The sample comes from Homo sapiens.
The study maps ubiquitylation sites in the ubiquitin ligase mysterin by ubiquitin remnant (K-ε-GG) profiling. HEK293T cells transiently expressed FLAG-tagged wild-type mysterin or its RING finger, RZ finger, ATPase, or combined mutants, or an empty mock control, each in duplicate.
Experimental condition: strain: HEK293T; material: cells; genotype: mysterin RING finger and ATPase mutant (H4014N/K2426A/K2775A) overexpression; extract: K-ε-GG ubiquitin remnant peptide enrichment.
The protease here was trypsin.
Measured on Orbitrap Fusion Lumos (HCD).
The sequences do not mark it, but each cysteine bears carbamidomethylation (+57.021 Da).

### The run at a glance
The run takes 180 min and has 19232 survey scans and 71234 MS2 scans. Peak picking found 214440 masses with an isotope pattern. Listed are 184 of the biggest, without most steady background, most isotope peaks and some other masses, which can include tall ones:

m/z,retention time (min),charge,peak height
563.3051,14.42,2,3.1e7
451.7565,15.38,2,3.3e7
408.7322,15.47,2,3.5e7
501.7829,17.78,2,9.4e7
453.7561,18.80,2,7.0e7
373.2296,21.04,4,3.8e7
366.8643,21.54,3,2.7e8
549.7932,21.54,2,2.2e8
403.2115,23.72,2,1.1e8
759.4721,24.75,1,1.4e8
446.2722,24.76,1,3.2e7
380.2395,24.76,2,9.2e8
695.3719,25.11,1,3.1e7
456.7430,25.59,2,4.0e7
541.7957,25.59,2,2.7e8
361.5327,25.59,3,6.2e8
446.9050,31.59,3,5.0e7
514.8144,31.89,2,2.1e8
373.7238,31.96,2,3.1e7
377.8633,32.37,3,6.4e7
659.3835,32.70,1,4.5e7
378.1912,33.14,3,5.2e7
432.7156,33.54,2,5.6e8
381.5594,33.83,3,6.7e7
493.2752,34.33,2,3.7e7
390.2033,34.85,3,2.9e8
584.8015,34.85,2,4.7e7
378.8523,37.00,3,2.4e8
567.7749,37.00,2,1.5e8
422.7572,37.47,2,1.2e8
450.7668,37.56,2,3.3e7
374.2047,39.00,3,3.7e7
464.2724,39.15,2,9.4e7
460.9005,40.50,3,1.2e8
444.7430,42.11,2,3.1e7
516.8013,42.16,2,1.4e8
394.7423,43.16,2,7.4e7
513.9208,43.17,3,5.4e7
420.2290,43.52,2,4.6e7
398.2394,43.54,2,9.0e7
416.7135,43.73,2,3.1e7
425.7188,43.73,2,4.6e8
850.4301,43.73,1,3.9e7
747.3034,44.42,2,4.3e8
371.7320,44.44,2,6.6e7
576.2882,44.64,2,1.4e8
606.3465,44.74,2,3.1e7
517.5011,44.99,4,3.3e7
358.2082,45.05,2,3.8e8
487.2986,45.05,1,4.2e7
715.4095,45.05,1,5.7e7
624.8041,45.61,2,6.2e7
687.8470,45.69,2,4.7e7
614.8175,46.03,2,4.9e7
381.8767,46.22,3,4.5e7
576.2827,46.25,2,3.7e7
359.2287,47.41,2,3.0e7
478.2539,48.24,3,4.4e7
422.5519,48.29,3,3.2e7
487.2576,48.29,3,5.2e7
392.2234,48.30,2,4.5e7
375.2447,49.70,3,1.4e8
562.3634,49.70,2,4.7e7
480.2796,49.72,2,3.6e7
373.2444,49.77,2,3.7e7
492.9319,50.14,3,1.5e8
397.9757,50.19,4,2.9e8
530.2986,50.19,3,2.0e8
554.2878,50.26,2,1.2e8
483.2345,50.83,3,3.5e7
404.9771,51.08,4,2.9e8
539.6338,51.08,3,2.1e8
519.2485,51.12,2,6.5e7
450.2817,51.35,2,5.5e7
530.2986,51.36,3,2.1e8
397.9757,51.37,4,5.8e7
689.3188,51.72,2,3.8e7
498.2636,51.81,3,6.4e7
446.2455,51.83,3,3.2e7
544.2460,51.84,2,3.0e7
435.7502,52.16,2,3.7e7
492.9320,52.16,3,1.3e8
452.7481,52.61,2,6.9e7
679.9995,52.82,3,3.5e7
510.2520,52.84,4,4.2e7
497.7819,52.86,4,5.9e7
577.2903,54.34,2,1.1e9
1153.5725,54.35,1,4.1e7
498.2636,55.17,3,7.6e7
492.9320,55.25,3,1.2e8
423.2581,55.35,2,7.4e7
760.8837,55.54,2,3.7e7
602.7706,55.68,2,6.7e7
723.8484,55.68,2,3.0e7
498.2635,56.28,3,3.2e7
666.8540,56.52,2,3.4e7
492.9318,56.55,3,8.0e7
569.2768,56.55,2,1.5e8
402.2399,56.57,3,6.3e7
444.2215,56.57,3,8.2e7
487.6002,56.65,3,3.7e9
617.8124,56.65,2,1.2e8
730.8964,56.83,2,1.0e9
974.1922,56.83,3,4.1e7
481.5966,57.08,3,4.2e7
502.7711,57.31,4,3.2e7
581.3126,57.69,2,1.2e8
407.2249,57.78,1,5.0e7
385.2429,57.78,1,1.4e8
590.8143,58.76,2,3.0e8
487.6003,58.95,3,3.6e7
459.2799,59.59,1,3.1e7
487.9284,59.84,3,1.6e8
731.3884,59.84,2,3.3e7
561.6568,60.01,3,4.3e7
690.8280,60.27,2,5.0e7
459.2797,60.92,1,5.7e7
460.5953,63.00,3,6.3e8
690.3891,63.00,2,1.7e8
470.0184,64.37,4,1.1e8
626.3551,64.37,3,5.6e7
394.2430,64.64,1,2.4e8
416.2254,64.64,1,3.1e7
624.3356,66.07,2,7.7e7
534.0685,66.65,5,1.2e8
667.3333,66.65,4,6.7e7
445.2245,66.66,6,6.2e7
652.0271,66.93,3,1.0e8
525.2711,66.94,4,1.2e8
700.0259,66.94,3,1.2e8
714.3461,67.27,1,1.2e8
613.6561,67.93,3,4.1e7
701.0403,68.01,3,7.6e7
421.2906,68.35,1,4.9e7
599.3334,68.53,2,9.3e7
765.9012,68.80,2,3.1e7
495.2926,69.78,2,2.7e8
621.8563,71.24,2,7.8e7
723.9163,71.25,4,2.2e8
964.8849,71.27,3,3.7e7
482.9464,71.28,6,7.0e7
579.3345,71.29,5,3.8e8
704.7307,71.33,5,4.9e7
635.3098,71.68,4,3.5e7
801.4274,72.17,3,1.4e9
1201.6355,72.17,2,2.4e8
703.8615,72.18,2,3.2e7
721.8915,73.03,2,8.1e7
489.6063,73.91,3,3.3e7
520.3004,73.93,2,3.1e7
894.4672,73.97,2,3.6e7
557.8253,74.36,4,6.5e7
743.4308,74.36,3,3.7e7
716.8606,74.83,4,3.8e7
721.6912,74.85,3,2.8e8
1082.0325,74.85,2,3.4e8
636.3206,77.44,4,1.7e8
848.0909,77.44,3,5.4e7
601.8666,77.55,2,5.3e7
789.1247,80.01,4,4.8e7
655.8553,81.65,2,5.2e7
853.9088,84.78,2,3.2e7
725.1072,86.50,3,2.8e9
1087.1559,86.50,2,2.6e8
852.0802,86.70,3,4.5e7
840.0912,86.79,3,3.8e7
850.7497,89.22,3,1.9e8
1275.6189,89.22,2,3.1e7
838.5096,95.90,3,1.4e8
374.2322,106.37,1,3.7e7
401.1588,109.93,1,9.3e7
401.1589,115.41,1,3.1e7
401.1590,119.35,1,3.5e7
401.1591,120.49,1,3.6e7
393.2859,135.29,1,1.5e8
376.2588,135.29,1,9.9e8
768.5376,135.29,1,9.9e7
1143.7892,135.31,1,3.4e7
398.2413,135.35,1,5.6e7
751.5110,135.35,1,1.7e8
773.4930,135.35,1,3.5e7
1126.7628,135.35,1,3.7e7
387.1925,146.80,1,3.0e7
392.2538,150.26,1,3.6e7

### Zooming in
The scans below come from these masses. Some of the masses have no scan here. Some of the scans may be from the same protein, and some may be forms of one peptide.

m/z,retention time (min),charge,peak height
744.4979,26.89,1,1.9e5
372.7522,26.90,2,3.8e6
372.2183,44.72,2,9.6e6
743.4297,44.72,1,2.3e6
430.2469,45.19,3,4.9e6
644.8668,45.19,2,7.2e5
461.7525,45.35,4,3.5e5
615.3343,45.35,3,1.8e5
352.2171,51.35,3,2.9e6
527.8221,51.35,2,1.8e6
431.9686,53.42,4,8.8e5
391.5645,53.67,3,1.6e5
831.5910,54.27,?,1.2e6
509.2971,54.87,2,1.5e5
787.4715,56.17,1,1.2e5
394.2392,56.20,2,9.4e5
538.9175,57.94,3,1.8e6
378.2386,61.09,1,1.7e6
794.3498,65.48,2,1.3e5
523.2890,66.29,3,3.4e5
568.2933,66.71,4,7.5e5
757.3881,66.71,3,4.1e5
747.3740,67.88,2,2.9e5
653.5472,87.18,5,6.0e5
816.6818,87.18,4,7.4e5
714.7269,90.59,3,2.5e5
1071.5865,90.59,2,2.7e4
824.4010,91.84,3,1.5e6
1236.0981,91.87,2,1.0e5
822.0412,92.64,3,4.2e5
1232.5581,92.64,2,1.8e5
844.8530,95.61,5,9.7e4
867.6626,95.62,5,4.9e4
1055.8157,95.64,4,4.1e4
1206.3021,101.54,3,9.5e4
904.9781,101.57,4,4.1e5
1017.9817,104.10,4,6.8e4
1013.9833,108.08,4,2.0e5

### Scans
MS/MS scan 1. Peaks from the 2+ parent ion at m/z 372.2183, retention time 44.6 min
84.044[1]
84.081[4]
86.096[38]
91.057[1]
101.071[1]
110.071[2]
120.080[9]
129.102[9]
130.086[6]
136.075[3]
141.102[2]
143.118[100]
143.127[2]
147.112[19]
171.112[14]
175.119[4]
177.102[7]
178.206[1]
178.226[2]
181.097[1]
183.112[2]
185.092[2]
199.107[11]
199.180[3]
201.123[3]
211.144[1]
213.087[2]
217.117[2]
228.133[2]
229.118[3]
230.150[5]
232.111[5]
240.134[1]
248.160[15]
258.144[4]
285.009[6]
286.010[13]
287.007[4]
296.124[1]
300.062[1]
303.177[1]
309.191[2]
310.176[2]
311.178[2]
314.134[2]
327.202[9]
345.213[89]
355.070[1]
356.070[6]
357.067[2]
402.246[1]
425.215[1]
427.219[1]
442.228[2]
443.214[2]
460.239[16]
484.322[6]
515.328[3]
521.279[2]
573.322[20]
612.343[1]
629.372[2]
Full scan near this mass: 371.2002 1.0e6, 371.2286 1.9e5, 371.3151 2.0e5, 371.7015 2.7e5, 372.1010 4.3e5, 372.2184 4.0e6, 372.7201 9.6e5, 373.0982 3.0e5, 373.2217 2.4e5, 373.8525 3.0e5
Peptide call: GIIDPTK
Match probability: 0.90
Protein: 60 kDa heat shock protein, mitochondrial (HSPD1, P10809)
Assigned peaks:
imm(K-NH3) 84.081
imm(L/I) 86.096
y1-H2O 129.102
y1-NH3 130.086
a2 143.118
y1 147.112
b2 171.112
PT-H2O internal 181.097
DP-CO internal 185.092
PT internal 199.107
ID-CO internal 201.123
DP internal 213.087
ID internal 229.118
y2-H2O 230.150
y2 248.160
DPT-H2O internal 296.124
DPT internal 314.134
y3-H2O 327.202
y3 345.213
IDPT internal 427.219
y4-H2O 442.228
y4-NH3 443.214
y4 460.239
y5 573.322

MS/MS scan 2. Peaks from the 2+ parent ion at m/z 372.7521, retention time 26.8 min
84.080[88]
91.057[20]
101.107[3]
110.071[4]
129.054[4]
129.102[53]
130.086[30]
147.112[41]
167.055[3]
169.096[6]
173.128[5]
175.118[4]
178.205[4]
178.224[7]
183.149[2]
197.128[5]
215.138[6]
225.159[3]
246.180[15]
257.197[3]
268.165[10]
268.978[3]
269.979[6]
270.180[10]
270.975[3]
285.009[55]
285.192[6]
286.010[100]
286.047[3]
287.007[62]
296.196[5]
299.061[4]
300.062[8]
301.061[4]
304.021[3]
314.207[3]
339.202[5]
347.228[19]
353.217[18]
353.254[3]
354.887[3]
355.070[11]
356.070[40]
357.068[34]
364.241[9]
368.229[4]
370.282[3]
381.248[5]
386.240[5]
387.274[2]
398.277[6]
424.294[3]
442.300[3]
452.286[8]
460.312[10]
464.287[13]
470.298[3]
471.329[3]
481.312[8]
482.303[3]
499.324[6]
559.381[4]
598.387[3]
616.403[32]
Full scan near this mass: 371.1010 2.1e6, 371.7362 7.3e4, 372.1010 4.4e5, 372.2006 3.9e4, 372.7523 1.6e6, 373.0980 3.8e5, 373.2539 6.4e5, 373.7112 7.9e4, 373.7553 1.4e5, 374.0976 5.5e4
Peptide call: KGVITVK
Match probability: 0.95
Protein: 60 kDa heat shock protein, mitochondrial (HSPD1, P10809)
Assigned peaks:
imm(K-NH3) 84.080
a1 101.107
y1-H2O 129.102
y1-NH3 130.086
y1 147.112
b2-NH3 169.096
y2 246.180
a3 257.197
b3-NH3 268.165
GVI internal 270.180
b3 285.192
VIT-H2O internal 296.196
VIT internal 314.207
y3 347.228
parent-NH3(2+) 364.241
a4 370.282
b4-NH3 381.248
b4 398.277
y4-H2O 442.300
y4 460.312
a5 471.329
b5-H2O 481.312
b5-NH3 482.303
b5 499.324
y5 559.381
b6 598.387
y6 616.403

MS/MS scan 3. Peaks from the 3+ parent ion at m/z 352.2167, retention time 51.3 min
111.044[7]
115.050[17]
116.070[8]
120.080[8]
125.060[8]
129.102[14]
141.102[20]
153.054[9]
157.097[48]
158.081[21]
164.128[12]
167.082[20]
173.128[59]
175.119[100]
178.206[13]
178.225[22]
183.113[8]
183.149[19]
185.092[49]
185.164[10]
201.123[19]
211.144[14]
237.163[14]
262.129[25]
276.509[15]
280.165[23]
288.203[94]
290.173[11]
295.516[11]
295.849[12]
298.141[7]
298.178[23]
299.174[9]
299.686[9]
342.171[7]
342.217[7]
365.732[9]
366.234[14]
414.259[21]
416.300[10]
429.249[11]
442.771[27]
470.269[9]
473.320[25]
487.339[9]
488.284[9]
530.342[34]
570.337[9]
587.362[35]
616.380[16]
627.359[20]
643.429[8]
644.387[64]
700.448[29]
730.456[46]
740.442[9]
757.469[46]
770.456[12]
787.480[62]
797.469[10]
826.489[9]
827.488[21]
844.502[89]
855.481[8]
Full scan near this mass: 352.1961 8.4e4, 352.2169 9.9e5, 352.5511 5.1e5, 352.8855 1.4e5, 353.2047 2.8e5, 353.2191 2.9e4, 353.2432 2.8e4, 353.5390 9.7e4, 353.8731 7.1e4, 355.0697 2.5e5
Peptide call: LPSLNK(gg)LR
Match probability: 0.99
Protein: Acidic leucine-rich nuclear phosphoprotein 32 family member E (ANP32E, Q9BTT0)
Assigned peaks:
y1 175.119
a2 183.149
b2 211.144
b3-H2O 280.165
y2 288.203
b3 298.178
y3 530.342
y4-NH3 627.359
y4 644.387
y5-NH3 740.442
y5 757.469
y6-H2O 826.489
y6 844.502

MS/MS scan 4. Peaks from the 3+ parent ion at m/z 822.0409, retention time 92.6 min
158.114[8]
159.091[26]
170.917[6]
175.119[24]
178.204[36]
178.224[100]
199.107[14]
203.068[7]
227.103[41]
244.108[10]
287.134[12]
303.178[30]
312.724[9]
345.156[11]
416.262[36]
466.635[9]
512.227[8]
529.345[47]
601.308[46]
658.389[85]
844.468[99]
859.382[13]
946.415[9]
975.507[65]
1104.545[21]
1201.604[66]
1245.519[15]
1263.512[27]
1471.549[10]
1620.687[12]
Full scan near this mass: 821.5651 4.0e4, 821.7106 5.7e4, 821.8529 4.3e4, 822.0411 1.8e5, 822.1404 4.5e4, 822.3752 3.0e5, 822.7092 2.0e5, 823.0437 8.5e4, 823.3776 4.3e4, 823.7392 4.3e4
Peptide call: GWTGQESLSDSDPEMWELLQR
Match probability: 0.99
Protein: Serine hydroxymethyltransferase, mitochondrial (SHMT2, P34897)
Assigned peaks:
imm(W) 159.091
y1 175.119
PE-CO internal 199.107
SD internal 203.068
PE internal 227.103
b2 244.108
TGQ internal 287.134
y2 303.178
b3 345.156
y3 416.262
b5-H2O 512.227
y4 529.345
y9(2+) 601.308
y5 658.389
y6 844.468
b9 946.415
y7 975.507
y8 1104.545
y9 1201.604
b12 1263.512

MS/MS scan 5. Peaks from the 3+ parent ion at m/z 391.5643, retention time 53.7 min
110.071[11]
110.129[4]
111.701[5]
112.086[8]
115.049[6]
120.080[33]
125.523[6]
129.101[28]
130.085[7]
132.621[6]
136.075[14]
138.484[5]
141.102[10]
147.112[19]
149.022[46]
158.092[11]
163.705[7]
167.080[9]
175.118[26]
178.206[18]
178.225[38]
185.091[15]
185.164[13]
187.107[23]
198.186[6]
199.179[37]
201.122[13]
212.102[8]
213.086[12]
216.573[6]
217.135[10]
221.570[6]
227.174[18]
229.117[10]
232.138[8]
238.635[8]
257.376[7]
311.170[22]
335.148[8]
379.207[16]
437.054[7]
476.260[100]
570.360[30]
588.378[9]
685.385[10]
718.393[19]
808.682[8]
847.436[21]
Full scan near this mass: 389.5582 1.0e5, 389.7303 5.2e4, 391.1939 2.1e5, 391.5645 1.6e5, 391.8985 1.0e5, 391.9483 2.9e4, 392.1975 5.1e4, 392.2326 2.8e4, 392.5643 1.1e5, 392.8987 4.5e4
Peptide call: IIVEK(gg)PFGR
Match probability: 0.99
Protein: Glucose-6-phosphate 1-dehydrogenase (G6PD, P11413)
Assigned peaks:
imm(R-NH3) 112.086
imm(F) 120.080
y1-NH3 158.092
y1 175.118
a2 199.179
b2 227.174
y2 232.138
y4(2+) 238.635
y3 379.207
y4 476.260
y5 718.393
y6 847.436

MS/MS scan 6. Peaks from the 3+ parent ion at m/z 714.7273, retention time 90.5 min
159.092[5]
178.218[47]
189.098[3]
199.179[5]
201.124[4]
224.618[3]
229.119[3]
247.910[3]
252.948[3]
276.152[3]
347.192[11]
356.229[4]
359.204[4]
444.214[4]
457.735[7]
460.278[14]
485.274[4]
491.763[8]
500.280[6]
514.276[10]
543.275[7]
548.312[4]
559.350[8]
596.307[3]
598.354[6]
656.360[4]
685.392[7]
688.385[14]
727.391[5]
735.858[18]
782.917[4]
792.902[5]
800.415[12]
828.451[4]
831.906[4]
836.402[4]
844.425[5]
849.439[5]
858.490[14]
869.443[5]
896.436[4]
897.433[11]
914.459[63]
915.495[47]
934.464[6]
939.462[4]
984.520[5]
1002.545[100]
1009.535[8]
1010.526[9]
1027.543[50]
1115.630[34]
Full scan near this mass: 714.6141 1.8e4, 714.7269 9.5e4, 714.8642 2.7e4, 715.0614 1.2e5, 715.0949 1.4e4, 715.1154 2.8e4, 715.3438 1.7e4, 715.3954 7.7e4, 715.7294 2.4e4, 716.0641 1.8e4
Peptide call: K(gg)LELSDNIISGGLEVLAEK
Match probability: 0.99
Protein: Acidic leucine-rich nuclear phosphoprotein 32 family member E (ANP32E, Q9BTT0)
Assigned peaks:
LS internal 201.124
EV internal 229.119
y2 276.152
y3 347.192
b2 356.229
b7(2+) 457.735
y4 460.278
b3 485.274
b8(2+) 514.276
y5 559.350
b4 598.354
b5 685.392
y6 688.385
b6 800.415
y8 858.490
b7-H2O 896.436
b7-NH3 897.433
b7 914.459
y10-H2O 984.520
y10 1002.545
b8-H2O 1009.535
b8-NH3 1010.526
b8 1027.543
y11 1115.630

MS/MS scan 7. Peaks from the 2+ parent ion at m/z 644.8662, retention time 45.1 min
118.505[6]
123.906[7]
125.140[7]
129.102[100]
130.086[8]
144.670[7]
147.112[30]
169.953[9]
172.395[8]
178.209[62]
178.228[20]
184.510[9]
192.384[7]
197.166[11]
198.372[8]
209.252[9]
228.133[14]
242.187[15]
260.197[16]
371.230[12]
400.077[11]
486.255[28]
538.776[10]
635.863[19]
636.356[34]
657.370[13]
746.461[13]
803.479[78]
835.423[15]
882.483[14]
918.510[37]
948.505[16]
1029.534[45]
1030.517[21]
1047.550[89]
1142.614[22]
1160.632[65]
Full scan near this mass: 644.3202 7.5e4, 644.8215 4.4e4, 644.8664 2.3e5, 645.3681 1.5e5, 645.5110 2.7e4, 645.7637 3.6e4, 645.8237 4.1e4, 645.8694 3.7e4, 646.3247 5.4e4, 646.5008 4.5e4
Peptide call: KLEDGPK(gg)FLK
Match probability: 0.99
Protein: Elongation factor 1-alpha 1 (EEF1A1, P68104) (or a close relative)
Assigned peaks:
y1-H2O 129.102
y1-NH3 130.086
y1 147.112
b2 242.187
y2 260.197
b3 371.230
b4 486.255
parent-H2O(2+) 635.863
parent-NH3(2+) 636.356
y5 746.461
y6 803.479
b7 882.483
y7 918.510
b8 1029.534
y8-NH3 1030.517
y8 1047.550
b9 1142.614
y9 1160.632

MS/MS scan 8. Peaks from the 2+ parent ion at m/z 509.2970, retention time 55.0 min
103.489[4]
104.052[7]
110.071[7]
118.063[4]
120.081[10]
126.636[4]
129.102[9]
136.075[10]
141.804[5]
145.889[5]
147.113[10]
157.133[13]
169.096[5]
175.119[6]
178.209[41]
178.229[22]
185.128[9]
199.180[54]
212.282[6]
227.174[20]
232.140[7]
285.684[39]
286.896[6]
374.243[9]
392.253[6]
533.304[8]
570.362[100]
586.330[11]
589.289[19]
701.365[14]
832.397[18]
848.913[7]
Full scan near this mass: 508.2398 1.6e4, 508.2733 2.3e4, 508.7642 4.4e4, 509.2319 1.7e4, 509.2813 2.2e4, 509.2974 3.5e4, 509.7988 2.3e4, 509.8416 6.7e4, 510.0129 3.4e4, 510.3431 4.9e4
Peptide call: not identified

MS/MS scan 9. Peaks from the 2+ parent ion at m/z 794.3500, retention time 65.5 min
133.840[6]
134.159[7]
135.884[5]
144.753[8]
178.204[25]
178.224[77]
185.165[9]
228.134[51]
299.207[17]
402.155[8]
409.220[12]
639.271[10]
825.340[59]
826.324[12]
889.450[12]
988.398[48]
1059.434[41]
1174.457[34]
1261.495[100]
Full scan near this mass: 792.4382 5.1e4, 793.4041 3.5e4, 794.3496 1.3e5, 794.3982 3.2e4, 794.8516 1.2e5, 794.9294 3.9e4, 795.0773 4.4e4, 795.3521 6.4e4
Peptide call: GGLVSDAYGEDDFSR
Match probability: 0.99
Protein: SAP30-binding protein (SAP30BP, Q9UHR5)
Assigned peaks:
b3 228.134
y3 409.220
y5 639.271
y7 825.340
y8 988.398
y9 1059.434
y10 1174.457
y11 1261.495

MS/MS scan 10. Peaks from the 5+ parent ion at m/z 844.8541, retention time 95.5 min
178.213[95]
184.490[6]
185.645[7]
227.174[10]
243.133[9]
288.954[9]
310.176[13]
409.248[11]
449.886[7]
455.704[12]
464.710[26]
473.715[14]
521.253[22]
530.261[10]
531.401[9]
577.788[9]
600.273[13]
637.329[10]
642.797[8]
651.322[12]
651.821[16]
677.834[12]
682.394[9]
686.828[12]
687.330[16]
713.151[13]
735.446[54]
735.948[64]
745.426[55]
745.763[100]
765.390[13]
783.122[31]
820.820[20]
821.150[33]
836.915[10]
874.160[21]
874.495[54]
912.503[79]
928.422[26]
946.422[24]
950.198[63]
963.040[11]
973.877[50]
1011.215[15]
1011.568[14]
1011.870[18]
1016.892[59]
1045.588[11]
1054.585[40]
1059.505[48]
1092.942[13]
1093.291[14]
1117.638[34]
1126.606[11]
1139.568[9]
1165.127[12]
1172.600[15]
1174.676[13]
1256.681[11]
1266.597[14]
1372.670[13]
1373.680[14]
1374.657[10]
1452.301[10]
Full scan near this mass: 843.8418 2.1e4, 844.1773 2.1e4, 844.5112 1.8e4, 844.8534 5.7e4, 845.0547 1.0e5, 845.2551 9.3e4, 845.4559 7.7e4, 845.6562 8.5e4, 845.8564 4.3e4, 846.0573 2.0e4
Peptide call: K(gg)DGNASGTTLLEALDCILPPTRPTDKPLRLPLQDVYK
Match probability: 0.90
Protein: Elongation factor 1-alpha 1 (EEF1A1, P68104) (or a close relative)
Assigned peaks:
LL internal 227.174
LE internal 243.133
y2 310.176
y3 409.248
b9-H2O(2+) 464.710
b9(2+) 473.715
b10-H2O(2+) 521.253
b10(2+) 530.261
b5 600.273
b12(2+) 651.322
b12(2+) iso1 651.821
b13-H2O(2+) 677.834
y12(2+) 735.446
y12(2+) iso1 735.948
y19(3+) 745.426
y19(3+) iso1 745.763
y20(3+) 783.122
y21(3+) 820.820
y21(3+) iso1 821.150
y22(3+) 874.160
y22(3+) iso1 874.495
y23(3+) 912.503
b9 946.422
y24(3+) 950.198
y25(3+) 973.877
y26(3+) 1016.892
y27(3+) 1054.585
b10 1059.505
y19(2+) 1117.638
b11 1172.600
b13 1372.670
b13 iso1 1373.680

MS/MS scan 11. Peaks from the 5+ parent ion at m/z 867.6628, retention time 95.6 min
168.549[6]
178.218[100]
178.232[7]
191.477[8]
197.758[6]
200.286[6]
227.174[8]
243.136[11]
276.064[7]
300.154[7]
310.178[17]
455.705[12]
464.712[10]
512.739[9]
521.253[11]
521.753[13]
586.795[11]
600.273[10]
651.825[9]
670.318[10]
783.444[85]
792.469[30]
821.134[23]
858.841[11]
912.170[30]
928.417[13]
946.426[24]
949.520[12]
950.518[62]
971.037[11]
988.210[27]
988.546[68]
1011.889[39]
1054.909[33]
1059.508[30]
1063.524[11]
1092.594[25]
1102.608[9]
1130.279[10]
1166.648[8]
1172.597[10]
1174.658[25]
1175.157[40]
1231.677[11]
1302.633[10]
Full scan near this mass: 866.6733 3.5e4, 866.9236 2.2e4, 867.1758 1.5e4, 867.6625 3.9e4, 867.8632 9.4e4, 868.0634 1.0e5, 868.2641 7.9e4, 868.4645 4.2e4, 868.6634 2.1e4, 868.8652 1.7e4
Peptide call: K(gg)DGNASGTTLLEALDCILPPTRPTDK(gg)PLRLPLQDVYK
Match probability: 0.25
Protein: Elongation factor 1-alpha 1 (EEF1A1, P68104) (or a close relative), if the peptide is right
Assigned peaks:
LL internal 227.174
LE internal 243.136
DC internal 276.064
ALD internal 300.154
y2 310.178
b9-H2O(2+) 464.712
b10-H2O(2+) 521.253
b10-NH3(2+) 521.753
b11(2+) 586.795
b5 600.273
y19(3+) 783.444
y12(2+) 792.469
y20(3+) 821.134
y21(3+) 858.841
y22(3+) 912.170
b9-H2O 928.417
b9 946.426
y23(3+) 950.518
y24(3+) 988.210
y24(3+) iso1 988.546
y25(3+) 1011.889
y26(3+) 1054.909
b10 1059.508
y27(3+) 1092.594
y28(3+) 1130.279
b11 1172.597
y19(2+) 1174.658
y19(2+) iso1 1175.157

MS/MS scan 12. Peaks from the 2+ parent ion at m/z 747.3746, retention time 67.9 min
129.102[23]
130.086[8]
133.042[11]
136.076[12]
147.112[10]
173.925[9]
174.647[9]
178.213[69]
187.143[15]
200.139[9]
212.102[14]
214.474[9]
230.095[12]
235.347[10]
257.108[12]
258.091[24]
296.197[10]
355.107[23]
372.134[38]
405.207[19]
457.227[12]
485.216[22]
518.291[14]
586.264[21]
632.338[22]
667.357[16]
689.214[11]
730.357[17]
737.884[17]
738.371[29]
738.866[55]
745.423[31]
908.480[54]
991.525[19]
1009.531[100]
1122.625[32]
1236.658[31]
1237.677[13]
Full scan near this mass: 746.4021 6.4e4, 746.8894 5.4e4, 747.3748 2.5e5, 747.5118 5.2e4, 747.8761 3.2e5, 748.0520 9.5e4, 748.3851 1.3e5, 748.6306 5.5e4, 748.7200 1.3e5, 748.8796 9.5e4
Peptide call: CPNLTYLNLSGNK
Match probability: 0.99
Protein: Acidic leucine-rich nuclear phosphoprotein 32 family member E (ANP32E, Q9BTT0)
Assigned peaks:
y1-H2O 129.102
y1-NH3 130.086
a1 133.042
imm(Y) 136.076
y1 147.112
PN internal 212.102
a2 230.095
b2 258.091
b3-NH3 355.107
b3 372.134
y4 405.207
b4 485.216
y5 518.291
b5 586.264
y6 632.338
y12(2+) 667.357
parent-H2O(2+) 738.371
parent-NH3(2+) 738.866
y7 745.423
y8 908.480
y9-H2O 991.525
y9 1009.531
y10 1122.625
y11 1236.658

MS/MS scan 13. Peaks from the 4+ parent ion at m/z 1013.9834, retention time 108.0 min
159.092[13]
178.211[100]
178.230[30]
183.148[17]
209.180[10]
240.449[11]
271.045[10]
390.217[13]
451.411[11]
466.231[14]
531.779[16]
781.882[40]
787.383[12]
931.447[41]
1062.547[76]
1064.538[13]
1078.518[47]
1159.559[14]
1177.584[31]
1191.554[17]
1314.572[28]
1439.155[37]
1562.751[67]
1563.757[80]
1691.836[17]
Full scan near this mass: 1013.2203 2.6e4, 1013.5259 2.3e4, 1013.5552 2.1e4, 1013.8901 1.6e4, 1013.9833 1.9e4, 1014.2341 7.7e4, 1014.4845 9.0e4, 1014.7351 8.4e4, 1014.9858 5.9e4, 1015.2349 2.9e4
Peptide call: IGYNPDTVAFVPISGWNGDNMLEPSANMPWFK(gg)GWK
Match probability: 0.60
Protein: Elongation factor 1-alpha 1 (EEF1A1, P68104) (or a close relative), if the peptide is right
Assigned peaks:
imm(W) 159.092
y3 390.217
y7(2+) 531.779
y12(2+) 781.882
b9 931.447
y7 1062.547
b10 1078.518
b11 1177.584
y12 1562.751
y12 iso1 1563.757

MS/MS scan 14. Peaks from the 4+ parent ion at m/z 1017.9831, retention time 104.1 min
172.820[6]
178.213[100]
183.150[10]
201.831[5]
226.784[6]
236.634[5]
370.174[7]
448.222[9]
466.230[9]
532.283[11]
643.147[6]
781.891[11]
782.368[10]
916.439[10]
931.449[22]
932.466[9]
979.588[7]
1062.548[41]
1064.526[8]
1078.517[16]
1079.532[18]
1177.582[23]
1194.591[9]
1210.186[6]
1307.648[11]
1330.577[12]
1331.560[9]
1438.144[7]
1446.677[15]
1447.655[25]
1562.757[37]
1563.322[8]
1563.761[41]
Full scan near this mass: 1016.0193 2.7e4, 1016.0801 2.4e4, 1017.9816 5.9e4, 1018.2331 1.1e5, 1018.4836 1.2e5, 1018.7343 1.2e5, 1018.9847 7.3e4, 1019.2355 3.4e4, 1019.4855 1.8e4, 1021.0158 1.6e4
Peptide call: IGYNPDTVAFVPISGWNGDNM(ox)LEPSANMPWFK(gg)GWK
Match probability: 0.55
Protein: Elongation factor 1-alpha 1 (EEF1A1, P68104) (or a close relative), if the peptide is right
Assigned peaks:
PSAN internal 370.174
b4 448.222
y12(2+) 781.891
b9 931.449
y7 1062.548
b10 1078.517
b11 1177.582
y9 1307.648
y24-NH3(2+) 1438.144
y24(2+) 1446.677
y12 1562.757
y12 iso1 1563.761

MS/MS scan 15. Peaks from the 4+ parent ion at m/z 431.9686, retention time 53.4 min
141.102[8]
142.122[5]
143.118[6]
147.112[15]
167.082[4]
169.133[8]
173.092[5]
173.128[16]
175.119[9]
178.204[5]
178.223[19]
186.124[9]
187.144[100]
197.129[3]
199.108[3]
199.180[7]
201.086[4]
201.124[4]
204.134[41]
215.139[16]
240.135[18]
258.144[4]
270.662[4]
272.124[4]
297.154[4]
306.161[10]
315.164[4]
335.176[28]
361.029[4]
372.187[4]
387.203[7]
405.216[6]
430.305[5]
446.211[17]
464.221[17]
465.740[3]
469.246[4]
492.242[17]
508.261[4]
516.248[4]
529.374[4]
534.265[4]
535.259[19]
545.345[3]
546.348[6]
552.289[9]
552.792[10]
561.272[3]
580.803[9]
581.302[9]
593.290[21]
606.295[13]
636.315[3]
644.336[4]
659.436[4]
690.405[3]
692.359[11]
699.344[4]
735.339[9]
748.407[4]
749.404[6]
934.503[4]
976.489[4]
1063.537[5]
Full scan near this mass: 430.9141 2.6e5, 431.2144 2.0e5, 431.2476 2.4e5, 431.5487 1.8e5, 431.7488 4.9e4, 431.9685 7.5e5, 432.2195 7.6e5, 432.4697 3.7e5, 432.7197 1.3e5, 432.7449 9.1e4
Peptide call: TIEKFEK(gg)EAAEMGK
Match probability: 0.75
Runners-up: TIEK(gg)FEKEAAEMGK (0.25)
These differ only in where the modification sits.
Protein: Elongation factor 1-alpha 1 (EEF1A1, P68104) (or a close relative)
Assigned peaks (best match):
y1 147.112
EA-CO internal 173.092
y2-H2O 186.124
a2 187.144
b2-H2O 197.129
EA internal 201.086
y2 204.134
b2 215.139
EK-H2O internal 240.135
EK internal 258.144
EAA internal 272.124
y3 335.176
EK(gg) internal 372.187
EKF-H2O internal 387.203
EKF internal 405.216
y4-H2O 446.211
y4 464.221
y5 535.259
y6 606.295
y7 735.339

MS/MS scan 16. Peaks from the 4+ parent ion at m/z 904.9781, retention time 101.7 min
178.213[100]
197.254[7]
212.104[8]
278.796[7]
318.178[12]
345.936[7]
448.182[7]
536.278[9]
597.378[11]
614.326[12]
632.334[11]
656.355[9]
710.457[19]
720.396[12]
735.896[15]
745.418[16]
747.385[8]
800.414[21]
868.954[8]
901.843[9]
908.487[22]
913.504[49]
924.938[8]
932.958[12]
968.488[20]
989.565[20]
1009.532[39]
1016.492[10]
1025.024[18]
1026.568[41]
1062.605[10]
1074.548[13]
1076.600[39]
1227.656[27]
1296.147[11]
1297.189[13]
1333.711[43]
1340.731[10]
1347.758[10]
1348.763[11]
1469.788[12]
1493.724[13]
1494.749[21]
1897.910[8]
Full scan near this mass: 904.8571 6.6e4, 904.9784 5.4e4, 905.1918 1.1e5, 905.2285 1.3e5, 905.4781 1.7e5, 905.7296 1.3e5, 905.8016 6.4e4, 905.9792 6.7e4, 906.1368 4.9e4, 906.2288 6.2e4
Against scan 12, this peptide measures about 2123.15 Da heavier. The peaks in common include scan 12's y6, y7, y8 and y9.
Peptide call: KLELSDNIISGGLEVLAEK(gg)CPNLTYLNLSGNK
Match probability: 0.99
Protein: Acidic leucine-rich nuclear phosphoprotein 32 family member E (ANP32E, Q9BTT0)
Assigned peaks:
PN internal 212.104
y3 318.178
b12(2+) 614.326
y6 632.334
y7 745.418
y13(2+) 747.385
b7 800.414
y8 908.487
b8 913.504
y15(2+) 932.958
y16(2+) 968.488
y9 1009.532
y17-NH3(2+) 1016.492
y17(2+) 1025.024
b9 1026.568
y18(2+) 1074.548
b12 1227.656
y23(2+) 1296.147
y12 1333.711
b13 1340.731
b14 1469.788
y13 1493.724

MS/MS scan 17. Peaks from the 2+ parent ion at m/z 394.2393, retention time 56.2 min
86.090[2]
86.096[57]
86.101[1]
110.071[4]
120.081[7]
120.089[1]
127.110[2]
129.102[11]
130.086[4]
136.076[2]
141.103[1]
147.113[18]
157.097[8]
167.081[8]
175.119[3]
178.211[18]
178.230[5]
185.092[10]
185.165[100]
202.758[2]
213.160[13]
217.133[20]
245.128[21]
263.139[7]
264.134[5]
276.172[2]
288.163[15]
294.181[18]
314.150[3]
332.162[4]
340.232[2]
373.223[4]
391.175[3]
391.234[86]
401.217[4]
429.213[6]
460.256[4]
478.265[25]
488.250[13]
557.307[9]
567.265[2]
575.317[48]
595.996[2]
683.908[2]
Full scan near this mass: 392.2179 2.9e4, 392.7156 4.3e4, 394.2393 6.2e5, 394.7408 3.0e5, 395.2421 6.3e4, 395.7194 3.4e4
Peptide call: VIPSPFK
Match probability: 0.90
Protein: Serine hydroxymethyltransferase, mitochondrial (SHMT2, P34897)
Assigned peaks:
imm(L/I) 86.096
imm(F) 120.081
y1-H2O 129.102
y1-NH3 130.086
y1 147.113
PS-CO internal 157.097
PS-H2O internal 167.081
PS internal 185.092
a2 185.165
b2 213.160
PF-CO internal 217.133
PF internal 245.128
y2-H2O 276.172
y5(2+) 288.163
y2 294.181
SPF-H2O internal 314.150
SPF internal 332.162
y3-H2O 373.223
y3 391.234
PSPF internal 429.213
y4-H2O 460.256
y4 478.265
y5-H2O 557.307
y5 575.317

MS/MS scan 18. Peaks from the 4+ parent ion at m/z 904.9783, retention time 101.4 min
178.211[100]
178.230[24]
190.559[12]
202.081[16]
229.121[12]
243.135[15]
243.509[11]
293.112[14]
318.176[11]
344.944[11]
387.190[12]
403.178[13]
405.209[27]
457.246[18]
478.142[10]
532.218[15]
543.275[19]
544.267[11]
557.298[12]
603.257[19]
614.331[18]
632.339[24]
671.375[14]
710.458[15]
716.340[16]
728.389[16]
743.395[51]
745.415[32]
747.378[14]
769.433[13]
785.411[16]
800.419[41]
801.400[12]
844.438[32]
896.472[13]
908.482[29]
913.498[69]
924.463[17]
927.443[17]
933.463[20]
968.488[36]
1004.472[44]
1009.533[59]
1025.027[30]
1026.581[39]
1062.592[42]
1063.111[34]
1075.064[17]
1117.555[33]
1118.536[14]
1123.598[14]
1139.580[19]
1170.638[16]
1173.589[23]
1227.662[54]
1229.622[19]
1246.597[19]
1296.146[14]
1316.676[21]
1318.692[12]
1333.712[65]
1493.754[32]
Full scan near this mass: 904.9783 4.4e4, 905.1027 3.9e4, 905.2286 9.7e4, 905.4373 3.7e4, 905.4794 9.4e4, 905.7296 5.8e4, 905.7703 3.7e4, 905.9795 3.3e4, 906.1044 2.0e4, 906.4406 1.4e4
Same precursor as scan 16 and at about the same time. The peaks in common include that scan's y8, y9, y12, y13, y13(2+), y16(2+), y17(2+) and y23(2+).
Peptide call: KLELSDNIISGGLEVLAEK(gg)CPNLTYLNLSGNK
Match probability: 0.90
Protein: Acidic leucine-rich nuclear phosphoprotein 32 family member E (ANP32E, Q9BTT0)
Assigned peaks:
SGG internal 202.081
EV internal 229.121
LE internal 243.135
y3 318.176
K(gg)C internal 403.178
y4 405.209
b8(2+) 457.246
EK(gg)C internal 532.218
AEK(gg)C internal 603.257
b12(2+) 614.331
y6 632.339
y7-NH3 728.389
y7 745.415
y13(2+) 747.378
b7 800.419
b8-NH3 896.472
y8 908.482
b8 913.498
y15-NH3(2+) 924.463
y16(2+) 968.488
y9 1009.533
y17(2+) 1025.027
b9 1026.581
b19(2+) 1062.592
b11 1170.638
b12 1227.662
y23(2+) 1296.146
y12-NH3 1316.676
y12 1333.712
y13 1493.754

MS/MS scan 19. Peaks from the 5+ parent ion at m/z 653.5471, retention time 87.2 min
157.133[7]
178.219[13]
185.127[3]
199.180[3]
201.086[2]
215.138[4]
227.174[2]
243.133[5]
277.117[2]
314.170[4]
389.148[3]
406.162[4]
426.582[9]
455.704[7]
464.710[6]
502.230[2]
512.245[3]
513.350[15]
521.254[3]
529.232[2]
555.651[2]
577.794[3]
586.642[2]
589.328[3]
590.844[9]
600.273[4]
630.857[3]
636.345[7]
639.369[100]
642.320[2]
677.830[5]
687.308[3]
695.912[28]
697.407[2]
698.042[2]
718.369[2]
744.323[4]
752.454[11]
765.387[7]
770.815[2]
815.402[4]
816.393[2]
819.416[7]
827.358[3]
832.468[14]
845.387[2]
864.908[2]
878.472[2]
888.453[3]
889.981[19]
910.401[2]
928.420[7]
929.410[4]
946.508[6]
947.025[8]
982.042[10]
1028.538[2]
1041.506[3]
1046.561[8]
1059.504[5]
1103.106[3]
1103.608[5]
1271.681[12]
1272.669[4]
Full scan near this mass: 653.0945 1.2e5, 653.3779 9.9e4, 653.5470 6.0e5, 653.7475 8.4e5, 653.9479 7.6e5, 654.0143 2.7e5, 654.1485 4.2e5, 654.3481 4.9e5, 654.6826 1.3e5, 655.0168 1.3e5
Against scan 10, the neutral mass is about 956.53 Da lighter. Recurring here: scan 10's b5 and b10. Moved by the same mass, divided by the ion's charge: that scan's y19(2+) to 639.369 (y11(2+) here), y19(3+) to 426.582 (y11(3+) here), y26(3+) to 698.042 (y18(3+) here).
Peptide call: K(gg)DGNASGTTLLEALDCILPPTRPTDKPLR
Match probability: 0.99
Protein: Elongation factor 1-alpha 1 (EEF1A1, P68104) (or a close relative)
Assigned peaks:
AL-CO internal 157.133
AL internal 185.127
LL-CO internal 199.180
EA internal 201.086
TL internal 215.138
LL internal 227.174
LE internal 243.133
LEA internal 314.170
LDC internal 389.148
y11(3+) 426.582
b9-H2O(2+) 464.710
LDCI internal 502.230
y4 513.350
b10-H2O(2+) 521.254
b4 529.232
b11-H2O(2+) 577.794
y10(2+) 590.844
b5 600.273
y11-NH3(2+) 630.857
y11(2+) 639.369
b12-H2O(2+) 642.320
b13-H2O(2+) 677.830
b6 687.308
y12(2+) 695.912
y18(3+) 698.042
b7 744.323
y13(2+) 752.454
b8-H2O 827.358
y14(2+) 832.468
y15(2+) 889.981
y17(2+) 982.042
y18(2+) 1046.561
b10 1059.504
y19(2+) 1103.106
y19(2+) iso1 1103.608

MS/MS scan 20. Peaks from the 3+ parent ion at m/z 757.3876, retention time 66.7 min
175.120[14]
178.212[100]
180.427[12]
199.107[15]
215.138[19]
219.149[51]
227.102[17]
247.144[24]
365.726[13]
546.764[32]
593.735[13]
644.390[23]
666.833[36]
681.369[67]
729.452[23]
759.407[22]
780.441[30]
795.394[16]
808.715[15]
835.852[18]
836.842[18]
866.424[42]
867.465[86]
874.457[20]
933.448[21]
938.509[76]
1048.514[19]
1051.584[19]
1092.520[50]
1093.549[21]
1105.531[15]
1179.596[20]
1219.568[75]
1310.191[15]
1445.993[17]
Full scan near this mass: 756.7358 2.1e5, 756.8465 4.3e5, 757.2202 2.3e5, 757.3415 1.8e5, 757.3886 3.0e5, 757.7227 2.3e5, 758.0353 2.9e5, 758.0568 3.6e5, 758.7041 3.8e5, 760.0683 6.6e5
Peptide call: RFNLIDDSSGNLASVTYK(gg)R
Match probability: 0.99
Protein: Sodium-dependent neutral amino acid transporter B(0)AT2 (SLC6A15, Q9H2J7)
Assigned peaks:
y1 175.120
b5 644.390
b12(2+) 666.833
y4 681.369
b6 759.407
y5 780.441
b15(2+) 795.394
y6 867.465
b7 874.457
y7 938.509
b9 1048.514
y8 1051.584
b10 1105.531
b11 1219.568

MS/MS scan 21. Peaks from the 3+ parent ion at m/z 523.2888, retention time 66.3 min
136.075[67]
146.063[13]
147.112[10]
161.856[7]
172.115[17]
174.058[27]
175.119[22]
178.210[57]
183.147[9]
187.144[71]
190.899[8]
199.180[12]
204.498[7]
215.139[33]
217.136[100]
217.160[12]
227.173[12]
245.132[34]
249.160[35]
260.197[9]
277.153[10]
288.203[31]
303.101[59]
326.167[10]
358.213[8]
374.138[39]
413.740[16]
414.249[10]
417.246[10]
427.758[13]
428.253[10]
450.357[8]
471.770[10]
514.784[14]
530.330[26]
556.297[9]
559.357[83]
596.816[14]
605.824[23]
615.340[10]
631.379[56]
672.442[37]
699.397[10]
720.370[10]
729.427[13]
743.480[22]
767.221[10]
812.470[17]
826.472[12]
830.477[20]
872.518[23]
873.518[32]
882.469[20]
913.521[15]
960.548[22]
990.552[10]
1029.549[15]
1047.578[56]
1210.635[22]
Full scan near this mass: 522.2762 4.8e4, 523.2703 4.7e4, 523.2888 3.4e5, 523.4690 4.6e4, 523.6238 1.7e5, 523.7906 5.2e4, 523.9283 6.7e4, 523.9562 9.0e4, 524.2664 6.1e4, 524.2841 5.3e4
Peptide call: MLIYSSK(gg)TLELR
Match probability: 0.99
Protein: Golgi reassembly-stacking protein 2 (GORASP2, Q9H8Y8)
Assigned peaks:
imm(Y) 136.075
y1 175.119
a2 217.136
b2 245.132
y2 288.203
b3 358.213
y3 417.246
y6-H2O(2+) 428.253
y7-H2O(2+) 471.770
y4 530.330
y9-H2O(2+) 596.816
y9(2+) 605.824
y5 631.379
y6 873.518
y7 960.548
y8 1047.578
y9 1210.635

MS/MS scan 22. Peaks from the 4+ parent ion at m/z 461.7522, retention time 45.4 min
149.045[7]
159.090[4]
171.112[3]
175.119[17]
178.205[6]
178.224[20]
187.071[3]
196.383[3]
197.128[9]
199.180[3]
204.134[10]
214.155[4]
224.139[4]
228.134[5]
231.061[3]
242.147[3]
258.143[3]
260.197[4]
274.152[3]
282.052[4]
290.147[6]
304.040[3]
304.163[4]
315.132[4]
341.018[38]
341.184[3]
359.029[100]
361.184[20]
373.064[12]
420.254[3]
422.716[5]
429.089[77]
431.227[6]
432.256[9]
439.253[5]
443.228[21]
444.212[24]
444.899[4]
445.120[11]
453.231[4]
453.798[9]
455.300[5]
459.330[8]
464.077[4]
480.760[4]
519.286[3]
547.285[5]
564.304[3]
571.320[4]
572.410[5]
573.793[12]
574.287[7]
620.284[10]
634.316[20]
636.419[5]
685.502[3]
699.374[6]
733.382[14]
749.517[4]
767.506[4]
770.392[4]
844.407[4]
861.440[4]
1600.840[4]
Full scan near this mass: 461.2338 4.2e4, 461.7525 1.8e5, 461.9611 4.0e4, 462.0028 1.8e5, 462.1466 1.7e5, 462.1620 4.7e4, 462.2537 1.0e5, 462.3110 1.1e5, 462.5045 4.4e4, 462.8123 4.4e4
Peptide call: QILTK(gg)GEVQVSDKER
Match probability: 0.99
Protein: Ribosome maturation protein SBDS (SBDS, Q9Y3A5)
Assigned peaks:
y1 175.119
a2 214.155
b2-H2O 224.139
b2 242.147
y2 304.163
y7-NH3(2+) 422.716
y7(2+) 431.227
y3 432.256
b4-NH3 439.253
y8(2+) 480.760
y4 547.285
y10(2+) 573.793
y5 634.316
y6 733.382
y7-NH3 844.407
y7 861.440

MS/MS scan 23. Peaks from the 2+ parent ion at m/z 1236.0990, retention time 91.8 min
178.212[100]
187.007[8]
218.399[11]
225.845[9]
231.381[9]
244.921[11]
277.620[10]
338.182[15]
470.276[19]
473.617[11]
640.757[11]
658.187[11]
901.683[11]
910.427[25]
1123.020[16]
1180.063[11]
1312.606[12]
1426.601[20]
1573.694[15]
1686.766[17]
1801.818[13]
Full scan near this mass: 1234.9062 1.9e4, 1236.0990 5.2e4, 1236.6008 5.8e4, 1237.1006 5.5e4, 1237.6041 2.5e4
Peptide call: NLK(gg)SLDLFNCEITNLEDYR
Match probability: 0.90
Protein: Acidic leucine-rich nuclear phosphoprotein 32 family member E (ANP32E, Q9BTT0)
Assigned peaks:
y2 338.182
b3 470.276
y7 910.427
y10 1312.606
y11 1426.601
y12 1573.694
y13 1686.766
y14 1801.818

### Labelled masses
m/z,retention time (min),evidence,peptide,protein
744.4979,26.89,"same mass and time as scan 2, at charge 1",KGVITVK,HSPD1
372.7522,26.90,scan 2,KGVITVK,HSPD1
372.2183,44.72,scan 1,GIIDPTK,HSPD1
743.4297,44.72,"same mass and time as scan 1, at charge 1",GIIDPTK,HSPD1
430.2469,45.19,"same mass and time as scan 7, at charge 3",KLEDGPK(gg)FLK,EEF1A1 (or a close relative)
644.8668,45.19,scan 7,KLEDGPK(gg)FLK,EEF1A1 (or a close relative)
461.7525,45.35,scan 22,QILTK(gg)GEVQVSDKER,SBDS
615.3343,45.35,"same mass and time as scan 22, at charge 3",QILTK(gg)GEVQVSDKER,SBDS
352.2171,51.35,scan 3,LPSLNK(gg)LR,ANP32E
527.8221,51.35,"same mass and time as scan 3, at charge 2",LPSLNK(gg)LR,ANP32E
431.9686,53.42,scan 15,TIEKFEK(gg)EAAEMGK (site uncertain),EEF1A1 (or a close relative)
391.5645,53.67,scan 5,IIVEK(gg)PFGR,G6PD
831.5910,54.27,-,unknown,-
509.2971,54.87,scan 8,unknown,-
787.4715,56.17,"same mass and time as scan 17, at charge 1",VIPSPFK,SHMT2
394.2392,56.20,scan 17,VIPSPFK,SHMT2
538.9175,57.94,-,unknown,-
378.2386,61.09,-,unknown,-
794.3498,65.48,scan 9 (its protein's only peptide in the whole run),GGLVSDAYGEDDFSR,SAP30BP (rests on one peptide)
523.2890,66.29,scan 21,MLIYSSK(gg)TLELR,GORASP2
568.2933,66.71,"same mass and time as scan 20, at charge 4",RFNLIDDSSGNLASVTYK(gg)R,SLC6A15
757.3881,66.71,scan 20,RFNLIDDSSGNLASVTYK(gg)R,SLC6A15
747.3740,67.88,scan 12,CPNLTYLNLSGNK,ANP32E
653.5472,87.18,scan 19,K(gg)DGNASGTTLLEALDCILPPTRPTDKPLR,EEF1A1 (or a close relative)
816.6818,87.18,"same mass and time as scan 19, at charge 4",K(gg)DGNASGTTLLEALDCILPPTRPTDKPLR,EEF1A1 (or a close relative)
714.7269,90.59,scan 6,K(gg)LELSDNIISGGLEVLAEK,ANP32E
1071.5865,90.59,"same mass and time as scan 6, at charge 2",K(gg)LELSDNIISGGLEVLAEK,ANP32E
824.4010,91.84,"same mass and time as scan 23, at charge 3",NLK(gg)SLDLFNCEITNLEDYR,ANP32E
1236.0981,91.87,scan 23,NLK(gg)SLDLFNCEITNLEDYR,ANP32E
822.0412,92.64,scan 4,GWTGQESLSDSDPEMWELLQR,SHMT2
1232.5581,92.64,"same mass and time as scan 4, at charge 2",GWTGQESLSDSDPEMWELLQR,SHMT2
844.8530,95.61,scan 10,K(gg)DGNASGTTLLEALDCILPPTRPTDKPLRLPLQDVYK,EEF1A1 (or a close relative)
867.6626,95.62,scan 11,K(gg)DGNASGTTLLEALDCILPPTRPTDK(gg)PLRLPLQDVYK (only a guess),"EEF1A1 (or a close relative), if the peptide is right"
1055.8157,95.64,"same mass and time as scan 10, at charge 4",K(gg)DGNASGTTLLEALDCILPPTRPTDKPLRLPLQDVYK,EEF1A1 (or a close relative)
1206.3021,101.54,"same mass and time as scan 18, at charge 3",KLELSDNIISGGLEVLAEK(gg)CPNLTYLNLSGNK,ANP32E
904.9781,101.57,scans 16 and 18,KLELSDNIISGGLEVLAEK(gg)CPNLTYLNLSGNK,ANP32E
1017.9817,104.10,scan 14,IGYNPDTVAFVPISGWNGDNM(ox)LEPSANMPWFK(gg)GWK (uncertain),"EEF1A1 (or a close relative), if the peptide is right"
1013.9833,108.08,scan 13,IGYNPDTVAFVPISGWNGDNMLEPSANMPWFK(gg)GWK (uncertain),"EEF1A1 (or a close relative), if the peptide is right"

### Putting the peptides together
- Scans 1 and 2: 2 peptides of 60 kDa heat shock protein, mitochondrial (HSPD1, P10809). These scans cover residues 196-202 and 517-523 of its 573 residues.
- Scans 3, 6, 12, 16, 18 and 23: 5 peptides of Acidic leucine-rich nuclear phosphoprotein 32 family member E (ANP32E, Q9BTT0). These scans cover residues 60-99 and 114-132 of its 268 residues.
- Scans 4 and 17: 2 peptides of Serine hydroxymethyltransferase, mitochondrial (SHMT2, P34897). These scans cover residues 42-62 and 263-269 of its 504 residues.
- Scans 7, 10, 15 and 19: 4 peptides of Elongation factor 1-alpha 1 (EEF1A1, P68104). These scans cover residues 38-51, 219-255 and 386-395 of its 462 residues. Each could also come from a close relative. Scans 11, 13 and 14 may belong here too.